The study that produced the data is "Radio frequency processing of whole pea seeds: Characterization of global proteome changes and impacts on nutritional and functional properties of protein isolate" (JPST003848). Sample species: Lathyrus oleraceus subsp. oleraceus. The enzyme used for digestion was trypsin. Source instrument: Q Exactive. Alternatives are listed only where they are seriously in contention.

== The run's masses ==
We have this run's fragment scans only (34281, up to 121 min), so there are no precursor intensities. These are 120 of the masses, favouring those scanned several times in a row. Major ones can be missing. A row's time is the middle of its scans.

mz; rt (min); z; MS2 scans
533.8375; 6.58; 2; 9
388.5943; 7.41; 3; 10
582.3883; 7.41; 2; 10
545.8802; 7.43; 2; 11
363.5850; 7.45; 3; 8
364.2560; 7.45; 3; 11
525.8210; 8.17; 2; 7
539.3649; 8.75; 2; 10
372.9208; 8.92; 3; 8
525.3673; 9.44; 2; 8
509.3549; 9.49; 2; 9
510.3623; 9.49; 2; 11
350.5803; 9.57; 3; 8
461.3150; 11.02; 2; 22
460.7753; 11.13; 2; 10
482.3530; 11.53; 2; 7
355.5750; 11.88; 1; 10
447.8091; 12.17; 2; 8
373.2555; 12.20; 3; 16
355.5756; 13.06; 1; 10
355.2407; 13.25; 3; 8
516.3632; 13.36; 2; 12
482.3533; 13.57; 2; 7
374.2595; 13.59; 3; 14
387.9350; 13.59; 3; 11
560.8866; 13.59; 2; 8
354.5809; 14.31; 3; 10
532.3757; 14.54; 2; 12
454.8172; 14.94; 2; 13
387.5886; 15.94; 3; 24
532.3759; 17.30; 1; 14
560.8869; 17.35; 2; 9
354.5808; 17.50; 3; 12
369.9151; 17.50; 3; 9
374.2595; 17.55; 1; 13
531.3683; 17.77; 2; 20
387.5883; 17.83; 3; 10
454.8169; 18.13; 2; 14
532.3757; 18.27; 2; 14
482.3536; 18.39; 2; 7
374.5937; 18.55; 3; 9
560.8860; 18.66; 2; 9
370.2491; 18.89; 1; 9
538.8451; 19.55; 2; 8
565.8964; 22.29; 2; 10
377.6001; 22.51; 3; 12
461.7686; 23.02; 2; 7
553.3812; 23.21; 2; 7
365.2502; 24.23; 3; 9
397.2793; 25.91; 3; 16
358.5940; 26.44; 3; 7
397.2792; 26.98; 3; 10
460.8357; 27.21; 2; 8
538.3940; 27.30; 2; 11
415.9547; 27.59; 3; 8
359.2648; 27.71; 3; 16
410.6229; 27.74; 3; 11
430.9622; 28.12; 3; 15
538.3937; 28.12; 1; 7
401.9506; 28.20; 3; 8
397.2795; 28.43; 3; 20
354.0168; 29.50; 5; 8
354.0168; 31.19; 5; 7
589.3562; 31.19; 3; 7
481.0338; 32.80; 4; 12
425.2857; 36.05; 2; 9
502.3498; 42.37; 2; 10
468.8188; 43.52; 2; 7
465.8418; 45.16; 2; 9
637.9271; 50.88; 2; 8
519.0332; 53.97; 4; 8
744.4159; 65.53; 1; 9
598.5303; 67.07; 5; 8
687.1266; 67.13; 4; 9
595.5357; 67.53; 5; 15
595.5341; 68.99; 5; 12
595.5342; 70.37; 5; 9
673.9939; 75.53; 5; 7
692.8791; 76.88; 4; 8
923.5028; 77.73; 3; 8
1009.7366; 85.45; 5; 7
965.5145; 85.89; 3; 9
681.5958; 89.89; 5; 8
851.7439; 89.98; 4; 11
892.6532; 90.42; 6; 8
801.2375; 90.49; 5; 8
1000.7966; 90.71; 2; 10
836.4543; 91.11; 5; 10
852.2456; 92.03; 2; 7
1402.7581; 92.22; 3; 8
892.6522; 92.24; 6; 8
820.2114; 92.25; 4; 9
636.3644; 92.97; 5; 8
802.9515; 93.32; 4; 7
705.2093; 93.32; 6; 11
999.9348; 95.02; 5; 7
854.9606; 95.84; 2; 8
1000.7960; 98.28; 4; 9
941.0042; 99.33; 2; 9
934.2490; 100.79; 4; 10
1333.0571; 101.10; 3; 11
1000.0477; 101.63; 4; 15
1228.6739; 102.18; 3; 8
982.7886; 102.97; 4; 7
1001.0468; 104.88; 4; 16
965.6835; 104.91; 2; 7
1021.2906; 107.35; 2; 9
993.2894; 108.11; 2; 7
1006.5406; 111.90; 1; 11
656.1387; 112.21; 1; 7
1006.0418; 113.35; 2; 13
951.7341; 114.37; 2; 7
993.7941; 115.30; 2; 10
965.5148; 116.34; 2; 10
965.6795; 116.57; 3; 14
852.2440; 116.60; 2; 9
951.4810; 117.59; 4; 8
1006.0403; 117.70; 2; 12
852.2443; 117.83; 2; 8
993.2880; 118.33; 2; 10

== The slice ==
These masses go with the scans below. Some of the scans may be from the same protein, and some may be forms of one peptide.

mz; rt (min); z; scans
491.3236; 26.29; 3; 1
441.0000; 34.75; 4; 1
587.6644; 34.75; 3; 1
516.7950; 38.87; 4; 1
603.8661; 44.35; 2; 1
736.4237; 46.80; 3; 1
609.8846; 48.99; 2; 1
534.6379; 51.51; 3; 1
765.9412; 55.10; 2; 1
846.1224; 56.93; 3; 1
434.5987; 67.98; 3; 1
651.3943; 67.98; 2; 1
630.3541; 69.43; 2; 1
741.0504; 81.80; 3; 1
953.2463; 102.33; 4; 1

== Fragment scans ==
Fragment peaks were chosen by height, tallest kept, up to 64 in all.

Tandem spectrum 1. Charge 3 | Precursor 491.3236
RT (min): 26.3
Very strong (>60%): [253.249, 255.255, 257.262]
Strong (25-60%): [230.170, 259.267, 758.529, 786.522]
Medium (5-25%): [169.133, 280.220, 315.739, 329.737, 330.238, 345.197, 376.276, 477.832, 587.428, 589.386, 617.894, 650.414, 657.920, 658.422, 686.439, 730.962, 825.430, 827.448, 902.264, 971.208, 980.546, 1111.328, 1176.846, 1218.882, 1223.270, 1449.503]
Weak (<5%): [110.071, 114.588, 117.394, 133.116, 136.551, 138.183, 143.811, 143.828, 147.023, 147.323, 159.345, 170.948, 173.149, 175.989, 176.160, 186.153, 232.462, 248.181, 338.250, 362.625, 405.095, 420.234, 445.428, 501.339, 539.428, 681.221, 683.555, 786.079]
Putative peptide: [TMT6plex]-K[TMT6plex]AQPVNK[TMT6plex], probability 0.65
From: Small nuclear ribonucleoprotein Sm D2 (KIW84_070153, A0A9D4VEX7), if the peptide is right
What each peak is: y1 = 376.28, y3 = 589.39, y4 = 686.44, b1 = 587.43, b2++ = 329.74, b3 = 786.52, a3 = 758.53, tag ion = 230.17

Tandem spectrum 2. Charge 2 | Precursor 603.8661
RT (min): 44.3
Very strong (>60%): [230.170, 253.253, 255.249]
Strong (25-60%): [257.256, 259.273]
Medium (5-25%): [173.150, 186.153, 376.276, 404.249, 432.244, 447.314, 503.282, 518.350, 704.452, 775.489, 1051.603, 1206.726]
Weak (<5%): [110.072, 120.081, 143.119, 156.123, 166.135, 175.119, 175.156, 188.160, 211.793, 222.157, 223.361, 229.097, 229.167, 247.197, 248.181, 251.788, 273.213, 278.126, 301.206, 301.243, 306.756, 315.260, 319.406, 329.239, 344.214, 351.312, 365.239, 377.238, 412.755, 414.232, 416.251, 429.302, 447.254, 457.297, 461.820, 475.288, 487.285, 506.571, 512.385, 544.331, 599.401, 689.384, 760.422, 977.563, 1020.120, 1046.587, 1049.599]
Putative peptide: [TMT6plex]-MASLGAAK[TMT6plex], probability 0.40; else [TMT6plex]-TFPNAAK[TMT6plex], probability 0.05
From: Glucose-methanol-choline oxidoreductase N-terminal domain-containing protein (KIW84_058069, A0A9D5AJ07), if the peptide is right
What each peak is, taking the likeliest candidate: y1 = 376.28, y2 = 447.31, y3 = 518.35, y6 = 775.49, b2 = 432.24, b5 = 689.38, b6 = 760.42, y2-H2O = 429.30, b2-H2O = 414.23, a2 = 404.25, parent = 1206.73, tag ion = 230.17

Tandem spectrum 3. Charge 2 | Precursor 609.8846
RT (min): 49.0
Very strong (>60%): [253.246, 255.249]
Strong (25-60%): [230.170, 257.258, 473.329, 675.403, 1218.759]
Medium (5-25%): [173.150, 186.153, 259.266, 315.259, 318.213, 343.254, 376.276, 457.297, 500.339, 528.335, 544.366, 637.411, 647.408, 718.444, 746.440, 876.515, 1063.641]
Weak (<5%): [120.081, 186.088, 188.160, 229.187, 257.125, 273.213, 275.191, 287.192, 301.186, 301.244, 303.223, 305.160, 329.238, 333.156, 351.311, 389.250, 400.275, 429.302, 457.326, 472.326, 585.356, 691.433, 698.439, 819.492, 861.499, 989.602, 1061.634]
Putative peptide: [TMT6plex]-LGGAFAPK[TMT6plex], probability 0.99
From: 40S ribosomal protein S4 (KIW84_021041, A0A9D4YCE0)
What each peak is: y1 = 376.28, y2 = 473.33, y3 = 544.37, y4 = 691.43, y6 = 819.49, y7 = 876.52, b1 = 343.25, b2 = 400.28, b3 = 457.30, b4 = 528.34, b5 = 675.40, b6 = 746.44, a1 = 315.26, a3 = 429.30, a4 = 500.34, a5 = 647.41, a6 = 718.44, parent = 1218.76, internal-GGA = 186.09, internal-GGAF = 333.16, F immonium = 120.08, tag ion = 230.17

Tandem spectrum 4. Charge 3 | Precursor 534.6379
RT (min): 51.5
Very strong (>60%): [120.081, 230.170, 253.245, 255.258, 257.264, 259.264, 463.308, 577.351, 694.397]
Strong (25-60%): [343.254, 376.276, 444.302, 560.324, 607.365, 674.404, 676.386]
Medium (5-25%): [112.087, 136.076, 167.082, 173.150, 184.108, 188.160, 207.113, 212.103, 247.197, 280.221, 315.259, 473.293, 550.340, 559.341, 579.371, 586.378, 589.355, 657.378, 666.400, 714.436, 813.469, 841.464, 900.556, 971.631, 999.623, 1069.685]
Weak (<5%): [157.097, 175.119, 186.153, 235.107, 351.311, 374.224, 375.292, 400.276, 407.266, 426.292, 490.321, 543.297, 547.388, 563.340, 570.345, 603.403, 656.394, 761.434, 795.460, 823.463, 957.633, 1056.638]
Putative peptide: [TMT6plex]-ITYSFSPNSK[TMT6plex], probability 0.99
From: Aspartyl aminopeptidase (KIW84_054054, A0A9D4WUR9)
What each peak is: y1 = 376.28, y2 = 463.31, y3 = 577.35, y4 = 674.40, y5 = 761.43, b1 = 343.25, b2 = 444.30, b3 = 607.37, b4 = 694.40, b5 = 841.46, y3-H2O = 559.34, y3-NH3 = 560.32, y4-H2O = 656.39, y4-NH3 = 657.38, b2-H2O = 426.29, b3-H2O = 589.36, b4-H2O = 676.39, b5-H2O = 823.46, a1 = 315.26, a3 = 579.37, a4 = 666.40, a5 = 813.47, internal-PN-CO = 184.11, internal-SF-CO = 207.11, internal-PN = 212.10, internal-SF = 235.11, F immonium = 120.08, Y immonium = 136.08, tag ion = 230.17

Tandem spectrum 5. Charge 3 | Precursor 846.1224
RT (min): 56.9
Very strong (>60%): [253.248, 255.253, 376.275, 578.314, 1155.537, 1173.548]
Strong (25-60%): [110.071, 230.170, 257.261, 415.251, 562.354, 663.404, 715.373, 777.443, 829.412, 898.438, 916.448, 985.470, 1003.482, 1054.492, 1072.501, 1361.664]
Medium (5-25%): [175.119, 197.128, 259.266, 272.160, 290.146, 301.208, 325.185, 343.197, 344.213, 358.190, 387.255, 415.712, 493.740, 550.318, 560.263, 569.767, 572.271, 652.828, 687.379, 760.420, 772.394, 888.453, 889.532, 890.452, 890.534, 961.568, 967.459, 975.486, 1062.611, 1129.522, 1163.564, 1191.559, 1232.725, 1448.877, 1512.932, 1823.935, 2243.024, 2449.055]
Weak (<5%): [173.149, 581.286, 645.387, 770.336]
Putative peptide: [TMT6plex]-NAYHGGSSSTIGLTALNTWK[TMT6plex], probability 0.99
From: alanine--glyoxylate transaminase (KIW84_071404, A0A9D4VJC9)
What each peak is: y1 = 376.28, y2 = 562.35, y3 = 663.40, y4 = 777.44, y5 = 890.53, y6 = 961.57, y7 = 1062.61, y9 = 1232.73, b1 = 344.21, b2 = 415.25, b3 = 578.31, b4 = 715.37, b4++ = 358.19, b5 = 772.39, b6 = 829.41, b7 = 916.45, b8 = 1003.48, b10 = 1191.56, b11++ = 652.83, b12 = 1361.66, y3-H2O = 645.39, y4-NH3 = 760.42, b7-H2O = 898.44, b8-H2O = 985.47, b9-H2O = 1072.50, b10-H2O = 1173.55, a2 = 387.26, a3 = 550.32, a4 = 687.38, a7 = 888.45, a8 = 975.49, a10 = 1163.56, internal-TIG = 272.16, internal-GLTA = 343.20, H immonium = 110.07, tag ion = 230.17

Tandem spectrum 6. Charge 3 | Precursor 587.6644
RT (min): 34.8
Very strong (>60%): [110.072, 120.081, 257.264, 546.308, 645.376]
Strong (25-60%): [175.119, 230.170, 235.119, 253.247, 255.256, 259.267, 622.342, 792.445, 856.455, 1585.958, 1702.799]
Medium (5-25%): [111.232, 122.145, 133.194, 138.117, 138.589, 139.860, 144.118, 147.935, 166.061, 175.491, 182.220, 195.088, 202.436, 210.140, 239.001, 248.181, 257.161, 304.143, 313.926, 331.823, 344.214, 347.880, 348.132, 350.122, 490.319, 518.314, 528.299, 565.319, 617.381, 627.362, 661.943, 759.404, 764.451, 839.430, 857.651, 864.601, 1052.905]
Putative peptide: [TMT6plex]-NTTVFIPHGPGHVR, probability 0.99
From: Hypersensitive-induced response protein 4 (KIW84_013176, A0A9D5BJB3)
What each peak is: y1 = 175.12, y5 = 565.32, y6 = 622.34, y7 = 759.40, y8 = 856.46, b1 = 344.21, b3 = 546.31, b4 = 645.38, b5 = 792.45, y2-NH3 = 257.16, y8-NH3 = 839.43, b3-H2O = 528.30, b4-H2O = 627.36, a3 = 518.31, a4 = 617.38, a5 = 764.45, internal-HG = 195.09, internal-PH = 235.12, H immonium = 110.07, F immonium = 120.08, tag ion = 230.17

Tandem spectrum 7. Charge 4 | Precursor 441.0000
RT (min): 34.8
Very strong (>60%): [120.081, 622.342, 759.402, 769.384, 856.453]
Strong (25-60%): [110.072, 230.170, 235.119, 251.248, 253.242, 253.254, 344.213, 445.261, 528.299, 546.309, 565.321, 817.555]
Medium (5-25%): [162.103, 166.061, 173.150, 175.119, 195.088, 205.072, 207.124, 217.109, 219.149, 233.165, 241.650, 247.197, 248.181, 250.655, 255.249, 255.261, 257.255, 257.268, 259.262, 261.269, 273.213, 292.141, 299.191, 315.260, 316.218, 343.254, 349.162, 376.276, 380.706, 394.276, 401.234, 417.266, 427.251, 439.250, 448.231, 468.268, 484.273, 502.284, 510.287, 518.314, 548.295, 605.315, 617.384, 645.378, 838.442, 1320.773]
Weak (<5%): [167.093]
Same neutral mass as scan 6, at another charge and at about the same time. Shared peaks include scan 6's b1, b3, b4, y1, y5, y6, y7 and y8.
Putative peptide: [TMT6plex]-NTTVFIPHGPGHVR, probability 0.99
From: Hypersensitive-induced response protein 4 (KIW84_013176, A0A9D5BJB3)
What each peak is: y1 = 175.12, y4 = 468.27, y5 = 565.32, y6 = 622.34, y7 = 759.40, y8 = 856.45, b1 = 344.21, b2 = 445.26, b3 = 546.31, b4 = 645.38, y5-NH3 = 548.30, y6-NH3 = 605.32, b2-H2O = 427.25, b3-H2O = 528.30, a1 = 316.22, a2 = 417.27, a3 = 518.31, a4 = 617.38, internal-HG-CO = 167.09, internal-HG = 195.09, internal-PH-CO = 207.12, internal-PH = 235.12, internal-PHG = 292.14, internal-HGPG = 349.16, H immonium = 110.07, F immonium = 120.08, tag ion = 230.17

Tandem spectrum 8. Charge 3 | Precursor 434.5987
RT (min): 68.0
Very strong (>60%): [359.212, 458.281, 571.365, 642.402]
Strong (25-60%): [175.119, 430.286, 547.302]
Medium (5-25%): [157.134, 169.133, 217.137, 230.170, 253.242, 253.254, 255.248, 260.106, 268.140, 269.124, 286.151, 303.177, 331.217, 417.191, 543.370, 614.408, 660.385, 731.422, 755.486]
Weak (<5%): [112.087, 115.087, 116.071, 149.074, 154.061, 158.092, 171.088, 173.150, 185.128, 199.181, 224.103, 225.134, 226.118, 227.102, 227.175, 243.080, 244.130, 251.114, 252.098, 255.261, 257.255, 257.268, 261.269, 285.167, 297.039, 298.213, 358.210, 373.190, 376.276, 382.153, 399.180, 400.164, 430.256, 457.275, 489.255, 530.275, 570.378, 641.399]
Putative peptide: [TMT6plex]-EVIAILMQR, probability 0.99
From: 40S ribosomal protein S4 (KIW84_021041, A0A9D4YCE0)
What each peak is: y1 = 175.12, y2 = 303.18, y4 = 547.30, y5 = 660.39, y6 = 731.42, b1 = 359.21, b2 = 458.28, b3 = 571.37, b4 = 642.40, b5 = 755.49, y1-NH3 = 158.09, y2-H2O = 285.17, y2-NH3 = 286.15, y3-NH3 = 417.19, y4-NH3 = 530.28, a1 = 331.22, a2 = 430.29, a3 = 543.37, a4 = 614.41, internal-IA-CO = 157.13, internal-IA = 185.13, internal-IL-CO = 199.18, internal-IL = 227.18, internal-MQ = 260.11, internal-IAI = 298.21, internal-LMQ = 373.19, R-NH3 immonium = 112.09, tag ion = 230.17

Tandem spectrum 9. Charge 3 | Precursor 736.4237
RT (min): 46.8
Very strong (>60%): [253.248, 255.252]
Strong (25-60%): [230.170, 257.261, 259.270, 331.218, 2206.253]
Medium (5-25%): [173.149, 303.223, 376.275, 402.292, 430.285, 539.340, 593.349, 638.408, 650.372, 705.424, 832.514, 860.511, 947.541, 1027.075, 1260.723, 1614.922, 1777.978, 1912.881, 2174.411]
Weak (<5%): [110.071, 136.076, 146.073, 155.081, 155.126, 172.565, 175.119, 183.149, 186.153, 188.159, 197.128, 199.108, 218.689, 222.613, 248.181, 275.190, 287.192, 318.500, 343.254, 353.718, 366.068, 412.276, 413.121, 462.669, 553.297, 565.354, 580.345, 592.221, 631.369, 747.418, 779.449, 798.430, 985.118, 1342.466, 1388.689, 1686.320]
Putative peptide: [TMT6plex]-TVYGPISPTGNRPVYK[TMT6plex], probability 0.99
From: 7-dehydrocholesterol reductase (KIW84_076847, A0A9D5A1R3)
What each peak is: y1 = 376.28, y2 = 539.34, y3 = 638.41, y9 = 1260.72, y12++ = 779.45, y13 = 1614.92, y14 = 1777.98, b1 = 331.22, b2 = 430.29, b3 = 593.35, b4 = 650.37, b5 = 747.42, b6 = 860.51, b7 = 947.54, b2-H2O = 412.28, a1 = 303.22, a2 = 402.29, a3 = 565.35, a6 = 832.51, internal-PISPTG = 553.30, Y immonium = 136.08, tag ion = 230.17

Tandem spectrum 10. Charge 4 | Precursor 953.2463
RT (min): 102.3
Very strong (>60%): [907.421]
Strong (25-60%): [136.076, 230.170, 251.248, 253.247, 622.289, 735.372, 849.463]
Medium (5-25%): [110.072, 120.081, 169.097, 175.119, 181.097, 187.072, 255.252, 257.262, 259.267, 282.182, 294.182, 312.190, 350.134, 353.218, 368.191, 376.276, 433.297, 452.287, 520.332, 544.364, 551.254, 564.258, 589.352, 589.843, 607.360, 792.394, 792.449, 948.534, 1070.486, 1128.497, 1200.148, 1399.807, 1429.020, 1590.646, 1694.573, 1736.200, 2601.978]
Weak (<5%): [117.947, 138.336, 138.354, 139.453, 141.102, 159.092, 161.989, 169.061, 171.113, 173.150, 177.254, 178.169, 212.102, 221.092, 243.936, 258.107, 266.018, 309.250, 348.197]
Putative peptide: [+229.1629]-AC[+45.9877]TALGDYGEASALPTLWDSLPAIAVVGGQSSGK[+229.1629], probability 0.90
From: Dynamin-related protein 5A (KIW84_070718, A0A9D4ZTY5)
What each peak is: y1 = 376.28, y2 = 433.30, y3 = 520.33, y4 = 607.36, y6 = 792.45, y7 = 849.46, y8 = 948.53, y13 = 1399.81, b3 = 551.25, b4 = 622.29, b5 = 735.37, b6 = 792.39, b7 = 907.42, b8 = 1070.49, y4-H2O = 589.35, internal-PA-CO = 141.10, internal-GE-H2O = 169.06, internal-PA = 169.10, internal-LG = 171.11, internal-GE = 187.07, internal-YG = 221.09, internal-GEA = 258.11, internal-ALP = 282.18, internal-LPT-H2O = 294.18, internal-LPT = 312.19, internal-YGE = 350.13, internal-PAIA = 353.22, internal-PAIAV = 452.29, Y immonium = 136.08, W immonium = 159.09, tag ion = 230.17

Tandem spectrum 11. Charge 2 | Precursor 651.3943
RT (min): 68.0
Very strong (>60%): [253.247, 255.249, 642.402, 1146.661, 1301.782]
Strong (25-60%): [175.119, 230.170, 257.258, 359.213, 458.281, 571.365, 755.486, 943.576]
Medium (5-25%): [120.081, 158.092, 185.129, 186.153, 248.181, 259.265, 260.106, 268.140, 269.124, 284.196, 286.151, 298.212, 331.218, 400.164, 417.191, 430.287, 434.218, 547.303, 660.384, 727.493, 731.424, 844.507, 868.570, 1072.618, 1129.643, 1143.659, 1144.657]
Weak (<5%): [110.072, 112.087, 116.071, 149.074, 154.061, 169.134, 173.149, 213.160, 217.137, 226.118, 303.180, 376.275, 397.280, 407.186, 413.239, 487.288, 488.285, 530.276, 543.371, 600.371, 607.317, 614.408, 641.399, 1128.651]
Same neutral mass as scan 8, in a different charge state and at about the same time. Shared peaks include that scan's b3, b4, b5, y1, y2, y4, y5 and y6.
Putative peptide: [TMT6plex]-EVIAILMQR, probability 0.99
From: 40S ribosomal protein S4 (KIW84_021041, A0A9D4YCE0)
What each peak is: y1 = 175.12, y2 = 303.18, y3 = 434.22, y4 = 547.30, y5 = 660.38, y6 = 731.42, y7 = 844.51, y8 = 943.58, b1 = 359.21, b2 = 458.28, b3 = 571.37, b4 = 642.40, b5 = 755.49, b6 = 868.57, y1-NH3 = 158.09, y2-NH3 = 286.15, y3-NH3 = 417.19, y4-NH3 = 530.28, a1 = 331.22, a2 = 430.29, a3 = 543.37, a4 = 614.41, a5 = 727.49, parent = 1301.78, internal-IA = 185.13, internal-VI = 213.16, internal-MQ = 260.11, internal-VIA = 284.20, internal-IAI = 298.21, internal-VIAI = 397.28, R-NH3 immonium = 112.09, tag ion = 230.17

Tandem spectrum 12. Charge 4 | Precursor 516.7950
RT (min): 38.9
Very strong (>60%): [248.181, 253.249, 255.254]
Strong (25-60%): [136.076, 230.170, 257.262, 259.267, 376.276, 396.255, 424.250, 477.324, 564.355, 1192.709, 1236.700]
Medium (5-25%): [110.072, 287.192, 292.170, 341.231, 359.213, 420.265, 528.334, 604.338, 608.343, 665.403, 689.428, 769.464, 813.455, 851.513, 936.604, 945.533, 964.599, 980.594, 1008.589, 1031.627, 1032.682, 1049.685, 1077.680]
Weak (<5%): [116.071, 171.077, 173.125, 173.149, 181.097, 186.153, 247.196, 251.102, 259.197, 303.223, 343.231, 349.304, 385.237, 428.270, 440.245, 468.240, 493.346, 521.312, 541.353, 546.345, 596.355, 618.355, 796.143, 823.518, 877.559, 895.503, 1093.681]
Putative peptide: no confident match

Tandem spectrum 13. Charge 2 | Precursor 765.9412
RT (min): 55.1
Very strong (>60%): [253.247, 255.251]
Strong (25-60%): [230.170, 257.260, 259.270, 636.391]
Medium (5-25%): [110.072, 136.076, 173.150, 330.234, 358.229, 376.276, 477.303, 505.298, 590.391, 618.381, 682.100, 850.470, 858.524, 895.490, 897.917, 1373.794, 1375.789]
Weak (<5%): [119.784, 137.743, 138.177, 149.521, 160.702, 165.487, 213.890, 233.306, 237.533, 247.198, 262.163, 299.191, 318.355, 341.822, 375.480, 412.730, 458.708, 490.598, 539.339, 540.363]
Putative peptide: [TMT6plex]-QFLYNPYK[TMT6plex], probability 0.99
From: RNA helicase (KIW84_058080, A0A9D5AJ13)
What each peak is: y1 = 376.28, y2 = 539.34, y3 = 636.39, b1 = 358.23, b2 = 505.30, b3 = 618.38, b5 = 895.49, a1 = 330.23, a2 = 477.30, a3 = 590.39, Y immonium = 136.08, tag ion = 230.17

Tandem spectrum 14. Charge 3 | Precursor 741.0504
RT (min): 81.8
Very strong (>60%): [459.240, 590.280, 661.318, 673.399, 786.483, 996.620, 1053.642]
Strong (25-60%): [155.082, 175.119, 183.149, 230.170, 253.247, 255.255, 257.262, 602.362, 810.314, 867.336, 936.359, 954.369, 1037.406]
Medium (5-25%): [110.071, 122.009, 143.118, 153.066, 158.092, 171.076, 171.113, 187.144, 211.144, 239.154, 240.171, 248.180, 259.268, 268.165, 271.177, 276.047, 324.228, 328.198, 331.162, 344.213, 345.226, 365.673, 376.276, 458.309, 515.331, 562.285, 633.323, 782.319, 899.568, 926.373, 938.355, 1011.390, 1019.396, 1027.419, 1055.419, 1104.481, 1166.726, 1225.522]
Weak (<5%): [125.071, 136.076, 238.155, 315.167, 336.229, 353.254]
Putative peptide: [+229.1629]-NDMAC[+45.9877]GSTIGPILASGIGIR, probability 0.90
From: Aspartyl aminopeptidase (KIW84_054054, A0A9D4WUR9)
What each peak is: y1 = 175.12, y3 = 345.23, y4 = 458.31, y5 = 515.33, y6 = 602.36, y7 = 673.40, y8 = 786.48, y9 = 899.57, y10 = 996.62, y11 = 1053.64, y12 = 1166.73, b1 = 344.21, b2 = 459.24, b3 = 590.28, b4 = 661.32, b5 = 810.31, b6 = 867.34, b7 = 954.37, b8 = 1055.42, b10 = 1225.52, y1-NH3 = 158.09, y2-NH3 = 271.18, y3-NH3 = 328.20, b7-H2O = 936.36, b8-H2O = 1037.41, a3 = 562.29, a4 = 633.32, a5 = 782.32, a7 = 926.37, a8 = 1027.42, internal-IG-CO = 143.12, internal-GP = 155.08, internal-IG = 171.11, internal-PI-CO = 183.15, internal-PI = 211.14, internal-IGP = 268.17, internal-SGIG = 315.17, internal-PIL = 324.23, tag ion = 230.17

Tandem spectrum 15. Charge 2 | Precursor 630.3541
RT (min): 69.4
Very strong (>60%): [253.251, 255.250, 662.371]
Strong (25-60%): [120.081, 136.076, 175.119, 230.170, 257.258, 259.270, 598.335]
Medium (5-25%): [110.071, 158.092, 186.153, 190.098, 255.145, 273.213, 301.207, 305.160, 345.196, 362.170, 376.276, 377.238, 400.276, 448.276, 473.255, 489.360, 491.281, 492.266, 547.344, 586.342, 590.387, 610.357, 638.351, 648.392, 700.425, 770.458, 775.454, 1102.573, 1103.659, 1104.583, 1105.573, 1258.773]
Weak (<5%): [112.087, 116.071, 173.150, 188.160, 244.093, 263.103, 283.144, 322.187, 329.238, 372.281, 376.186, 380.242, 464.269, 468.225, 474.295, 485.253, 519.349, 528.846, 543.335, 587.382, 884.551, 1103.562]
Putative peptide: [TMT6plex]-AVFDLYFR, probability 0.99
From: Nicotinate phosphoribosyltransferase (KIW84_042641, A0A9D4XFS7)
What each peak is: y1 = 175.12, y2 = 322.19, y3 = 485.25, y4 = 598.34, b1 = 301.21, b2 = 400.28, b3 = 547.34, b4 = 662.37, b5 = 775.45, y1-NH3 = 158.09, y2-NH3 = 305.16, y3-NH3 = 468.23, a1 = 273.21, a2 = 372.28, a3 = 519.35, internal-VFD = 362.17, internal-FDL = 376.19, R-NH3 immonium = 112.09, F immonium = 120.08, Y immonium = 136.08, tag ion = 230.17

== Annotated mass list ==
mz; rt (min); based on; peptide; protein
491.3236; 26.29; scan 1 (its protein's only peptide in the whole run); [TMT6plex]-K[TMT6plex]AQPVNK[TMT6plex] (uncertain); Small nuclear ribonucleoprotein Sm D2 (A0A9D4VEX7), if the peptide is right (rests on one peptide)
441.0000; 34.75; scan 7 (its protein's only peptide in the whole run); [TMT6plex]-NTTVFIPHGPGHVR; Hypersensitive-induced response protein 4 (A0A9D5BJB3) (rests on one peptide)
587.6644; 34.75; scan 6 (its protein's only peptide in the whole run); [TMT6plex]-NTTVFIPHGPGHVR; Hypersensitive-induced response protein 4 (A0A9D5BJB3) (rests on one peptide)
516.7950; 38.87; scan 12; no label; -
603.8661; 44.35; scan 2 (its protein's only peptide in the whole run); [TMT6plex]-MASLGAAK[TMT6plex] (only a guess); Glucose-methanol-choline oxidoreductase N-terminal domain-containing protein (A0A9D5AJ07), if the peptide is right (rests on one peptide)
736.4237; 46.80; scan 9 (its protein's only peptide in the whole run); [TMT6plex]-TVYGPISPTGNRPVYK[TMT6plex]; 7-dehydrocholesterol reductase (A0A9D5A1R3) (rests on one peptide)
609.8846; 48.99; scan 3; [TMT6plex]-LGGAFAPK[TMT6plex]; 40S ribosomal protein S4 (A0A9D4YCE0)
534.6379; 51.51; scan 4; [TMT6plex]-ITYSFSPNSK[TMT6plex]; Aspartyl aminopeptidase (A0A9D4WUR9)
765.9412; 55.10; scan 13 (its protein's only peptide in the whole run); [TMT6plex]-QFLYNPYK[TMT6plex]; RNA helicase (A0A9D5AJ13) (rests on one peptide)
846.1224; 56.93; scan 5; [TMT6plex]-NAYHGGSSSTIGLTALNTWK[TMT6plex]; alanine--glyoxylate transaminase (A0A9D4VJC9)
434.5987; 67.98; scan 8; [TMT6plex]-EVIAILMQR; 40S ribosomal protein S4 (A0A9D4YCE0)
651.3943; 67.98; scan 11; [TMT6plex]-EVIAILMQR; 40S ribosomal protein S4 (A0A9D4YCE0)
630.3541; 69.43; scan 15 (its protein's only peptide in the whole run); [TMT6plex]-AVFDLYFR; Nicotinate phosphoribosyltransferase (A0A9D4XFS7) (rests on one peptide)
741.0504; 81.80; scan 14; [+229.1629]-NDMAC[+45.9877]GSTIGPILASGIGIR; Aspartyl aminopeptidase (A0A9D4WUR9)
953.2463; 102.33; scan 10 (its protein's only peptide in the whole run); [+229.1629]-AC[+45.9877]TALGDYGEASALPTLWDSLPAIAVVGGQSSGK[+229.1629]; Dynamin-related protein 5A (A0A9D4ZTY5) (rests on one peptide)

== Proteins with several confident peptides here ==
- Scans 3, 8 and 11: 2 peptides of 40S ribosomal protein S4 (KIW84_021041, A0A9D4YCE0). These scans cover residues 23-30 and 60-68 of its 265 residues.
- Scans 4 and 14: 2 peptides of Aspartyl aminopeptidase (KIW84_054054, A0A9D4WUR9). These scans cover residues 333-342 and 420-439 of its 487 residues.